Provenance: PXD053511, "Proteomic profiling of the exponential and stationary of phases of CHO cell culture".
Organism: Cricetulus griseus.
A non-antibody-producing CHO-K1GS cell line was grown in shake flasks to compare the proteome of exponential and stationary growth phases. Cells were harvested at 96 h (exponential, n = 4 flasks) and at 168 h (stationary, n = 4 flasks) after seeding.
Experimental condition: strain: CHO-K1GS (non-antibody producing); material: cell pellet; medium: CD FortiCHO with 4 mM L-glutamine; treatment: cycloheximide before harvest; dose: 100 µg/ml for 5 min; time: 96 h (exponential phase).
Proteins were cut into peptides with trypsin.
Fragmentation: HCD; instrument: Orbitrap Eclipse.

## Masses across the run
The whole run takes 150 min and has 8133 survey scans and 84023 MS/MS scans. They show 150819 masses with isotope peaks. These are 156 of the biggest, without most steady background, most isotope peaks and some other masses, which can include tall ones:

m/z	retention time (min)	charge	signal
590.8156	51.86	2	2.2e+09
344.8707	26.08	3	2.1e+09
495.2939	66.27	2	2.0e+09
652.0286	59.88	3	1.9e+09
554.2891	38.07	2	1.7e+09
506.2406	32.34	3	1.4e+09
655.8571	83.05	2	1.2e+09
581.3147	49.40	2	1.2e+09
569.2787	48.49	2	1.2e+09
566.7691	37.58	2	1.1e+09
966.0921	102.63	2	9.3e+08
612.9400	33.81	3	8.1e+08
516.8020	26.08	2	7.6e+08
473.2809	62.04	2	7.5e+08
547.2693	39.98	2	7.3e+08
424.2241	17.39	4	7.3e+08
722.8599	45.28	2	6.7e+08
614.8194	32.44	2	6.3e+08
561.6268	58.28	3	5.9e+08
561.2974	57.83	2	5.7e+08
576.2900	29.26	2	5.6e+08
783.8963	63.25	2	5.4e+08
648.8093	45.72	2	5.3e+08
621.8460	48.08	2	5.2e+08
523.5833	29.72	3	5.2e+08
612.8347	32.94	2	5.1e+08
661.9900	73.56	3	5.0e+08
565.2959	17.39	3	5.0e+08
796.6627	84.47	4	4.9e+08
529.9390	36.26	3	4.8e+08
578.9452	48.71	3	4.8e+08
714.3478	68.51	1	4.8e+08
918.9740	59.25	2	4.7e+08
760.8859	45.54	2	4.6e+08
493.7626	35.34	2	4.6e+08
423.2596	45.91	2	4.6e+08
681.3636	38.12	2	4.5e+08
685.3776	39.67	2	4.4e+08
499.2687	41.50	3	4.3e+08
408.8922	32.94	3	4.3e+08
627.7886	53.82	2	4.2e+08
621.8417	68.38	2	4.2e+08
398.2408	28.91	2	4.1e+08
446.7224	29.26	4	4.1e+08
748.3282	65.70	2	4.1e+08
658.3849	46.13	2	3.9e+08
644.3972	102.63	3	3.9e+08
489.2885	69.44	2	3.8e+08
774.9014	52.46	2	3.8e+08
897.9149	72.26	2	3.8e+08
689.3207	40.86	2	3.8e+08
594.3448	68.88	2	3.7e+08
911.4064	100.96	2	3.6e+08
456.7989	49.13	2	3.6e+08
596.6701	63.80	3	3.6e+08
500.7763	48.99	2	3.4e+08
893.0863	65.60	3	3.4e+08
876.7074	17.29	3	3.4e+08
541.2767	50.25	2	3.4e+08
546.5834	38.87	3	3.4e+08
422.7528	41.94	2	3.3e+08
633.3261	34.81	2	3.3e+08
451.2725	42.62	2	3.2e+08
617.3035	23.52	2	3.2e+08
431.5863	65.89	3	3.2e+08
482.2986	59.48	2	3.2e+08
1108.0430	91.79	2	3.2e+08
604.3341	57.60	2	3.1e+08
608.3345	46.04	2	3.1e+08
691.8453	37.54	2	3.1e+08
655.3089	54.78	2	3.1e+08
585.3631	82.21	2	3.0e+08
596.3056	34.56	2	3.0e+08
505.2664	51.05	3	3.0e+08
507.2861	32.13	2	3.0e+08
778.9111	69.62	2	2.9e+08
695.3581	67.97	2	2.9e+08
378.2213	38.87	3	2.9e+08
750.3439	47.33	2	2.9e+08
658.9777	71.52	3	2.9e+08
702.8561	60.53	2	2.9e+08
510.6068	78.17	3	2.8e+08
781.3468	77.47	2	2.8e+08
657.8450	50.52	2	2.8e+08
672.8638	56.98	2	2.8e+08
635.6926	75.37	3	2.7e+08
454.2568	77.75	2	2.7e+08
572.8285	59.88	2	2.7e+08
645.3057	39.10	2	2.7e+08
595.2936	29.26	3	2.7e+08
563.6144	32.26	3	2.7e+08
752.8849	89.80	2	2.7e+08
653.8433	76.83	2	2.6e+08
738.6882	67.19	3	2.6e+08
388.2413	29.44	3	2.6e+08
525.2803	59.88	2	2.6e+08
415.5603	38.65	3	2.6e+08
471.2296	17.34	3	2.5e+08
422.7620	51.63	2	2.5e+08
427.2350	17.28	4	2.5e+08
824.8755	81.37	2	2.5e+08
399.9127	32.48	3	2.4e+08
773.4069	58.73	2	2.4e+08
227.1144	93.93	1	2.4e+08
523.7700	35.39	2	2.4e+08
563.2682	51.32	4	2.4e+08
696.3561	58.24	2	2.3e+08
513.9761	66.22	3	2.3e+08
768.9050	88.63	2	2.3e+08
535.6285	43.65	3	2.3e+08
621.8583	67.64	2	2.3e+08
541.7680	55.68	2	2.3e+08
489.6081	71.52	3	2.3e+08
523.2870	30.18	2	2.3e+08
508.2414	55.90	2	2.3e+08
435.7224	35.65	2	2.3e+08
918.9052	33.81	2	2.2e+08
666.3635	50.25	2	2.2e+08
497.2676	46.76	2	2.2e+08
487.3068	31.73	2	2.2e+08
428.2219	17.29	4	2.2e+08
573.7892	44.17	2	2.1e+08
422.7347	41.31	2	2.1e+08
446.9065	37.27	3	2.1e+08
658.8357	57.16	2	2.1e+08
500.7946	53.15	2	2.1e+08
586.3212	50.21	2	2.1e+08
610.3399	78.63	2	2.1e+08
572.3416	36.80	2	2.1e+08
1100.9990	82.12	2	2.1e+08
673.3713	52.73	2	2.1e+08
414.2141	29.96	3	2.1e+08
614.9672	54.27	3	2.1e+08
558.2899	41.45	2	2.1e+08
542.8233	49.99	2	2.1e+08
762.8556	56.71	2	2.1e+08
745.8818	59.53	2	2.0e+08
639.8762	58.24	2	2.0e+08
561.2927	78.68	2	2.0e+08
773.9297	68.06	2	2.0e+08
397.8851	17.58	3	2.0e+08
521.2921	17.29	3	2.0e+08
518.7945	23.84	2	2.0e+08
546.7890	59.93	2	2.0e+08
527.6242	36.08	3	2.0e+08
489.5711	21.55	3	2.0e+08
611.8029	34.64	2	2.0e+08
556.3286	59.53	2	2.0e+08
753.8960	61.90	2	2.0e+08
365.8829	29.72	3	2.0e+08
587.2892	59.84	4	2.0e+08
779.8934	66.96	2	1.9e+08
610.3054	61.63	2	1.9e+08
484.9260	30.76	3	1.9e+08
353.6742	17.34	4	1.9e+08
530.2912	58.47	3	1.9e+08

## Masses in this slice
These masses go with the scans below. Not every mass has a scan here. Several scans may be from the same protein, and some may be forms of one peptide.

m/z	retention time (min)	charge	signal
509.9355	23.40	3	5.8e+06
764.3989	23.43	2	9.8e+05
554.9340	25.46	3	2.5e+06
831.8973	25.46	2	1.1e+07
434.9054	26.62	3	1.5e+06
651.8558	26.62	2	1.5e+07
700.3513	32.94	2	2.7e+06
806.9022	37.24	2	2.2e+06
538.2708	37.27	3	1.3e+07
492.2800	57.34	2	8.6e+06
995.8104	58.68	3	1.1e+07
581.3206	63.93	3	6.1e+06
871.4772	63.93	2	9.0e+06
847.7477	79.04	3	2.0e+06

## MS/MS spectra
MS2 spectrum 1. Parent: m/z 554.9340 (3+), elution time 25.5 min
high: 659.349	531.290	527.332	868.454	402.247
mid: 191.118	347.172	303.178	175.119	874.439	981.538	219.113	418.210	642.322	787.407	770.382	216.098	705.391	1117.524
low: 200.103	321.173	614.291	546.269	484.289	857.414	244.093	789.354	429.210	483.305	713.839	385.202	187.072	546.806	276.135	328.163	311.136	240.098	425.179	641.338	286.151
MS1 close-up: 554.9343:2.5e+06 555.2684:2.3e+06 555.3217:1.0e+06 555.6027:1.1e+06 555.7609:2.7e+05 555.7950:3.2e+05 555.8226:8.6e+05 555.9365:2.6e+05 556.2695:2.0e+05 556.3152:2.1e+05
Assignment: AFQAQGGESQQEVQR (0.99)
Fragment annotation:
175.119	y1
187.072	internal-GE
191.118	a2
200.103	internal-QA
216.098	internal-SQ
219.113	b2
244.093	internal-GGE
276.135	internal-FQ
286.151	y2-NH3
303.178	y2
321.173	y5-H2O++
328.163	internal-QAQ
347.172	b3
385.202	y6-H2O++
402.247	y3
418.210	b4
429.210	y7-NH3++
531.290	y4
546.269	b5
614.291	y11-H2O++
641.338	y5-H2O
642.322	y5-NH3
659.349	y5
713.839	y13-H2O++
770.382	y6-NH3
787.407	y6
789.354	b8
857.414	y7-NH3
874.439	y7
1117.524	y10

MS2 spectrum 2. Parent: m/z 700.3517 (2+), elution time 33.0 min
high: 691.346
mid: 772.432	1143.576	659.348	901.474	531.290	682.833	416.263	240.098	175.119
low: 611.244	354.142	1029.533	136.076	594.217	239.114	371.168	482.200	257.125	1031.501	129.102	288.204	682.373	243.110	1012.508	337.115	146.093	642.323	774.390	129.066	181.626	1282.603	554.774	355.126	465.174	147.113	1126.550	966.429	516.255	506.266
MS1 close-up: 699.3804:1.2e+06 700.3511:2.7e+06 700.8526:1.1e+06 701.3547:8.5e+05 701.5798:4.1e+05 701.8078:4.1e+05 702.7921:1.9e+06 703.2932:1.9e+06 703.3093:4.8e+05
Assignment: QQNQELQDQLR (0.99)
Fragment annotation:
175.119	y1
239.114	b2-H2O
240.098	b2-NH3
243.110	internal-QN
257.125	b2
288.204	y2
354.142	b3-NH3
371.168	b3
416.263	y3
482.200	b4-NH3
506.266	y8-H2O++
531.290	y4
611.244	b5-NH3
642.323	y5-NH3
659.348	y5
691.346	precursor-H2O++
772.432	y6
901.474	y7
966.429	b8-H2O
1012.508	y8-NH3
1029.533	y8
1126.550	y9-NH3
1143.576	y9

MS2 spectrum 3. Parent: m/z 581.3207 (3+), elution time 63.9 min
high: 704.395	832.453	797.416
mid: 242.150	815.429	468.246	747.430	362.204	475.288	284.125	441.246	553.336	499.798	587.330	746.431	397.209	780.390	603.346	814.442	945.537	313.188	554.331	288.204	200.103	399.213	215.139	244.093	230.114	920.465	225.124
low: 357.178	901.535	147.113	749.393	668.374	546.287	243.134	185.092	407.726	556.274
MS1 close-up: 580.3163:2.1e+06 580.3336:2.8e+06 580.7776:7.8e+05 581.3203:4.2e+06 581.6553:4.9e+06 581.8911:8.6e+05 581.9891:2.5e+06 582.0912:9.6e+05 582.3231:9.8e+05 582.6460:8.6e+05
Assignment: LQAQLNELQTQLSQK (0.99)
Fragment annotation:
147.113	y1
200.103	internal-QA
215.139	internal-EL-CO
225.124	b2-NH3
230.114	internal-QT
242.150	b2
243.134	internal-EL
244.093	internal-NE
313.188	b3
357.178	internal-LNE
362.204	y3
407.726	y7-H2O++
441.246	b4
475.288	y4
554.331	b5
603.346	y5
668.374	b6
704.395	y6
780.390	b7-NH3
797.416	b7
814.442	y7-H2O
815.429	y7-NH3
832.453	y7
945.537	y8

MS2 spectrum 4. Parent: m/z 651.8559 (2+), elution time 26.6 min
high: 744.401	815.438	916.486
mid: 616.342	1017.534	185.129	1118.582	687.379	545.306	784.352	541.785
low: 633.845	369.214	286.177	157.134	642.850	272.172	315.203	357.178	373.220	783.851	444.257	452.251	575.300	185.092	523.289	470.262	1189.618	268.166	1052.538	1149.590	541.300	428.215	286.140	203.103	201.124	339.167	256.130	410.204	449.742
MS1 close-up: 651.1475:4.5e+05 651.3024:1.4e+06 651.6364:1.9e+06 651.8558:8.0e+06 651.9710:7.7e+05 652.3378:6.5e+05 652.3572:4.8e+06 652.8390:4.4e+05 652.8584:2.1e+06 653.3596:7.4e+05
Assignment: IATTTAGAATATPR (0.99)
Fragment annotation:
157.134	a2
185.092	internal-TT-H2O
185.129	b2
203.103	internal-TT
268.166	b3-H2O
272.172	y2
286.177	b3
369.214	b4-H2O
373.220	y3
444.257	y4
449.742	y10-H2O++
470.262	b5-H2O
541.300	b6-H2O
545.306	y5
642.850	precursor-H2O++
744.401	y8
815.438	y9
916.486	y10
1017.534	y11
1118.582	y12
1189.618	y13

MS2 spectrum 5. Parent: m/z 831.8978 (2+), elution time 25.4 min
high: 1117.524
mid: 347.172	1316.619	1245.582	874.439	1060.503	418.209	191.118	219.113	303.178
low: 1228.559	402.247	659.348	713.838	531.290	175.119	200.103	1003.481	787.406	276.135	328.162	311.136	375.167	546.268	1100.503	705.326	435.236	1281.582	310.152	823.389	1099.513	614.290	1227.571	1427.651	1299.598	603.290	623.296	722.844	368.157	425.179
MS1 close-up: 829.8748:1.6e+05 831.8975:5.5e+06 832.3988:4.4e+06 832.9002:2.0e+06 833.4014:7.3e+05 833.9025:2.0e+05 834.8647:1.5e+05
The same neutral mass as scan 1, in a different charge state and at about the same time. The peaks in common include scan 1's y1, y2, y3, y4, y5, y6, y7 and y10.
Assignment: AFQAQGGESQQEVQR (0.99)
Fragment annotation:
175.119	y1
191.118	a2
200.103	internal-QA
219.113	b2
276.135	internal-FQ
303.178	y2
328.162	internal-QAQ
347.172	b3
402.247	y3
418.209	b4
531.290	y4
546.268	b5
603.290	b6
614.290	y11-H2O++
623.296	y11++
659.348	y5
713.838	y13-H2O++
722.844	y13++
787.406	y6
823.389	precursor-NH3++
874.439	y7
1003.481	y8
1060.503	y9
1099.513	y10-H2O
1100.503	y10-NH3
1117.524	y10
1227.571	y11-H2O
1228.559	y11-NH3
1245.582	y11
1299.598	y12-NH3
1316.619	y12
1427.651	y13-NH3

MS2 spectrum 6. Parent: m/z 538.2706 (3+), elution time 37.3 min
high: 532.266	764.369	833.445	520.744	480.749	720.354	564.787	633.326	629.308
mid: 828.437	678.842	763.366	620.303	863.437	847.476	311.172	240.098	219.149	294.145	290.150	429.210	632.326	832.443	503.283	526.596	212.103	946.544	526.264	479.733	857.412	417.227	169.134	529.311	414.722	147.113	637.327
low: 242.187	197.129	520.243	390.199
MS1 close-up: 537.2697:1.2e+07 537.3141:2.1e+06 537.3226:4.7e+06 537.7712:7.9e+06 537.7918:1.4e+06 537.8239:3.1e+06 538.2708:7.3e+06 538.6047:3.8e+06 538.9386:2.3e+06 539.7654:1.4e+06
Assignment: QQVEGLTHSLESER (0.99)
Fragment annotation:
240.098	b2-NH3
429.210	y7++
479.733	y8++
532.266	precursor-H2O+++
564.787	y10++
620.303	y11-H2O++
629.308	y11++
633.326	y5
637.327	b6-H2O
678.842	y12++
720.354	y6
857.412	y7
Probably co-isolated: NPVMELNEK (2+, m/z 537.27): y1 147.113, b2 212.103, b3 311.172, y3 390.199, y4 503.283, y5 632.326, y6 763.366

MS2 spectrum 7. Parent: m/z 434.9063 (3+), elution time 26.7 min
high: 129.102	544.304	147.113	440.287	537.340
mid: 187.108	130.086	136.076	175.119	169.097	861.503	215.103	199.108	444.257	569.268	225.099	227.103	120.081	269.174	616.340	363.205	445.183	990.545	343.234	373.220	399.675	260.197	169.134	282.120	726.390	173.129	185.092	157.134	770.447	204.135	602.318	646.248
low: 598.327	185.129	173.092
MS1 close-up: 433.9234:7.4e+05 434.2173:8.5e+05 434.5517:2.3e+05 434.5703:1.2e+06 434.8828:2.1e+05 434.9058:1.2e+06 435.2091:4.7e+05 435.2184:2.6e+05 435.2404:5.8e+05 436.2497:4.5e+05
Same neutral mass as scan 4, at another charge and at about the same time. Recurring here: that scan's b2, y3 and y4.
Assignment: IATTTAGAATATPR (0.90)
Fragment annotation:
157.134	a2
175.119	y1
185.129	b2
373.220	y3
444.257	y4
726.390	y8-H2O
Probably co-isolated: SHGYMSTPPPVK (3+, m/z 434.22): y1 147.113, b2 225.099, b3 282.120, y3 343.234, y4 440.287, b4 445.183, y5 537.340

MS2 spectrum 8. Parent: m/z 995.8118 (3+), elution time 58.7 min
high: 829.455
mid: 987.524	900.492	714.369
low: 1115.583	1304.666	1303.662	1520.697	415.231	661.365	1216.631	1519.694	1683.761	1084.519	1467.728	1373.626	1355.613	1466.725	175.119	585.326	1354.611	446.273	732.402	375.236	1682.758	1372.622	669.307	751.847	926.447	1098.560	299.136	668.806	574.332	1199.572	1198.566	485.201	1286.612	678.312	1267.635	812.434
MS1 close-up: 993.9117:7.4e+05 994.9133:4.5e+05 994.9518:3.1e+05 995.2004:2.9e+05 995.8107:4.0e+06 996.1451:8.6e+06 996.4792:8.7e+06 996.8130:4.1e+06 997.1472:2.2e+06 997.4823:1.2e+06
Assignment: KLDVEEPDSANSSFYSTQSAPASQASLR (0.99)
Fragment annotation:
175.119	y1
375.236	y3
415.231	y8++
446.273	y4
485.201	internal-SSFY
574.332	y5
585.326	b5
661.365	y6
714.369	b6
732.402	y7
812.434	y8-NH3
829.455	y8
900.492	y9
926.447	b8
987.524	y10
1084.519	b10
1098.560	y11-NH3
1115.583	y11
1198.566	b11
1199.572	b11 13C
1216.631	y12
1303.662	y13
1304.666	y13 13C
1354.611	b13-H2O
1355.613	b13-H2O 13C
1372.622	b13
1373.626	b13 13C
1466.725	y14
1467.728	y14 13C
1519.694	b14
1520.697	b14 13C
1682.758	b15
1683.761	b15 13C

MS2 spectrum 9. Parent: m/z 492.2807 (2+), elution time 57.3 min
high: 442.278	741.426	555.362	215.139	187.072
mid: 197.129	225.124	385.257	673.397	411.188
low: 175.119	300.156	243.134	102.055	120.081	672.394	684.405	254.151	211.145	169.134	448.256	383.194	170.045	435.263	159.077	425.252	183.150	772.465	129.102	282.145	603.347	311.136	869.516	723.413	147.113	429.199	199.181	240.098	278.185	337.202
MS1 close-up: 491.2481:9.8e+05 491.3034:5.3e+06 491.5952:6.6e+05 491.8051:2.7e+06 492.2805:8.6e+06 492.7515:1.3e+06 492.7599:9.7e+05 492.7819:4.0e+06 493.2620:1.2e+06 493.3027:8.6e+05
Assignment: ELGELGPLR (0.99)
Fragment annotation:
102.055	a1
159.077	internal-GE-CO
175.119	y1
183.150	internal-PL-CO
187.072	internal-GE
211.145	internal-PL
215.139	a2
225.124	b2-H2O
243.134	b2
278.185	y5++
282.145	b3-H2O
300.156	b3
385.257	y3
411.188	b4-H2O
425.252	y4-NH3
429.199	b4
442.278	y4
555.362	y5
684.405	y6
723.413	y7-H2O
741.426	y7

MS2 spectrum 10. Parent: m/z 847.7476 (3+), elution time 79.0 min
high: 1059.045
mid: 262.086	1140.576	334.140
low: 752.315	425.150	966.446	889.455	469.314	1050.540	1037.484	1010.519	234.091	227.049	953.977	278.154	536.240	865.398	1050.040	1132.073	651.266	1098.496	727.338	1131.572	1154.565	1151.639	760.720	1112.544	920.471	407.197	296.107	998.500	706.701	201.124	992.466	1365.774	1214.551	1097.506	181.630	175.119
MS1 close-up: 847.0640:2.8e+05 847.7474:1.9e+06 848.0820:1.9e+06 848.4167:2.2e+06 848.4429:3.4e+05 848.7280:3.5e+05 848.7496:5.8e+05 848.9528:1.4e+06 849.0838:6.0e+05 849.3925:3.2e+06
Assignment: TC(cam)YPLESRPSLSLATITDEEMK (0.99)
Fragment annotation:
201.124	internal-SL
234.091	a2
262.086	b2
278.154	y2
407.197	y3
425.150	b3
536.240	y4
651.266	y5
752.315	y6
760.720	y20+++
865.398	y7
889.455	y16++
953.977	y17++
966.446	y8
1010.519	y18++
1037.484	y9
1050.040	y19-H2O++
1050.540	y19-NH3++
1059.045	y19++
1131.572	y20-H2O++
1132.073	y20-NH3++
1140.576	y20++

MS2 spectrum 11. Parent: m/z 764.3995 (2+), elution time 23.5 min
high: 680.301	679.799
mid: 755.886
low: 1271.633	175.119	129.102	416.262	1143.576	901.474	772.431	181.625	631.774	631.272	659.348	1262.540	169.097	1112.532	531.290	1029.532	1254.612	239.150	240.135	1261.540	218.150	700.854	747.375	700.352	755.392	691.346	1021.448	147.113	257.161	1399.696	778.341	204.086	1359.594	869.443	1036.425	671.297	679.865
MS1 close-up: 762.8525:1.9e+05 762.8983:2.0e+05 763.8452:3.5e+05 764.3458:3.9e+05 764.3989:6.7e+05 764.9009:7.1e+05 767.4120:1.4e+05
Compared with scan 2, this peptide measures about 128.10 Da heavier. Shared peaks include scan 2's y1, y3, y4, y5, y6, y7, y8 and y9.
Assignment: KQQNQELQDQLR (0.99)
Fragment annotation:
175.119	y1
239.150	b2-H2O
240.135	b2-NH3
257.161	b2
416.262	y3
531.290	y4
659.348	y5
691.346	y11-H2O++
700.352	y11++
700.854	y11++ 13C
755.392	precursor-H2O++
755.886	precursor-NH3++
772.431	y6
869.443	b7
901.474	y7
1029.532	y8
1112.532	b9
1143.576	y9
1254.612	y10-NH3
1271.633	y10
1399.696	y11

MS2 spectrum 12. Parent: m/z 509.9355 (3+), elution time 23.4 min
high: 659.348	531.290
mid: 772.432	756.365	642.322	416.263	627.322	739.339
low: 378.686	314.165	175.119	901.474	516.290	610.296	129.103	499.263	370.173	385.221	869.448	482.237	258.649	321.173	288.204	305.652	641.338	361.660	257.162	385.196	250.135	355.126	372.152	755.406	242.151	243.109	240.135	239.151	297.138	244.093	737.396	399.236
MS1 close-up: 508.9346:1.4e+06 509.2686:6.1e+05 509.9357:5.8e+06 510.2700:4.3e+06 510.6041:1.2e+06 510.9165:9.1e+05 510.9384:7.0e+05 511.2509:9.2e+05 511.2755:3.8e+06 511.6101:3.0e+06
The same neutral mass as scan 11, in a different charge state and at about the same time. Recurring here: scan 11's b2, b7, y1, y3, y4, y5, y6 and y7.
Assignment: KQQNQELQDQLR (0.99)
Fragment annotation:
175.119	y1
239.151	b2-H2O
240.135	b2-NH3
242.151	internal-LQ
243.109	internal-QN
244.093	internal-QD
250.135	b4++
257.162	b2
288.204	y2
305.652	b5-NH3++
314.165	b5++
321.173	y5-H2O++
370.173	b6-NH3++
372.152	internal-NQE
378.686	b6++
385.221	b3
399.236	y3-NH3
416.263	y3
482.237	b4-NH3
499.263	b4
531.290	y4
610.296	b5-NH3
627.322	b5
641.338	y5-H2O
642.322	y5-NH3
659.348	y5
739.339	b6-NH3
755.406	y6-NH3
756.365	b6
772.432	y6
869.448	b7
901.474	y7

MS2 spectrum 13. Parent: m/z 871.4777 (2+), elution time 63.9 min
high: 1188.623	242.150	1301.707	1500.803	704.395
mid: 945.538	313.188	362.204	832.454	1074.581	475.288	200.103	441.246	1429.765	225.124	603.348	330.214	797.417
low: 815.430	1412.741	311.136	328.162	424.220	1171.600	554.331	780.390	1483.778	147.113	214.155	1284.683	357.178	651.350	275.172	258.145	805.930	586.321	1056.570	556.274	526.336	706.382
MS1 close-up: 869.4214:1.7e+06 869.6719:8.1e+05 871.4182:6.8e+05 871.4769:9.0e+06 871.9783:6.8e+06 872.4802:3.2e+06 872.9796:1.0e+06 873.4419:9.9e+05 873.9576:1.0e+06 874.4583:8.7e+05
Same neutral mass as scan 3, in a different charge state and at about the same time. Shared peaks include that scan's b7, y1, y3, y4, y5, y6, y7 and y8.
Assignment: LQAQLNELQTQLSQK (0.99)
Fragment annotation:
147.113	y1
200.103	internal-QA
214.155	a2
225.124	b2-NH3
242.150	b2
258.145	y2-NH3
275.172	y2
313.188	b3
328.162	internal-QAQ
357.178	internal-LNE
362.204	y3
424.220	b4-NH3
441.246	b4
475.288	y4
526.336	a5
554.331	b5
586.321	y5-NH3
603.348	y5
704.395	y6
706.382	y12-H2O++
780.390	b7-NH3
797.417	b7
805.930	y14-H2O++
815.430	y7-NH3
832.454	y7
945.538	y8
1056.570	y9-H2O
1074.581	y9
1171.600	y10-NH3
1188.623	y10
1284.683	y11-NH3
1301.707	y11
1412.741	y12-NH3
1429.765	y12
1483.778	y13-NH3
1500.803	y13

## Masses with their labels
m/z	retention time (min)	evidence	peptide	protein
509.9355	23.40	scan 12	KQQNQELQDQLR	Numa1
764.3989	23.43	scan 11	KQQNQELQDQLR	Numa1
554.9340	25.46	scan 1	AFQAQGGESQQEVQR	Numa1
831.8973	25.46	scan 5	AFQAQGGESQQEVQR	Numa1
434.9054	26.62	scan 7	IATTTAGAATATPR	Numa1
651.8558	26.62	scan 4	IATTTAGAATATPR	Numa1
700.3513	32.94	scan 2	QQNQELQDQLR	Numa1
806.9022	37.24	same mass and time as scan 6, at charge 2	QQVEGLTHSLESER	Numa1
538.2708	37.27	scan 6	QQVEGLTHSLESER	Numa1
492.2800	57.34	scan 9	ELGELGPLR	Numa1
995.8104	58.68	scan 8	KLDVEEPDSANSSFYSTQSAPASQASLR	Numa1
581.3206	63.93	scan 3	LQAQLNELQTQLSQK	Numa1
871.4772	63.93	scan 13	LQAQLNELQTQLSQK	Numa1
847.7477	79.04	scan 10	TC(cam)YPLESRPSLSLATITDEEMK	Numa1

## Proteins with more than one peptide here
- Scans 1, 2, 3, 4, 5, 6, 7, 8, 9, 10, 11, 12 and 13: 9 peptides of Nuclear mitotic apparatus protein 1 isoform X2 (Numa1, A0A9J7JDF8). These scans cover residues 1141-1154, 1405-1413, 1574-1603, 1625-1636, 1821-1848, 1935-1956 and 2090-2103 of its 2110 residues.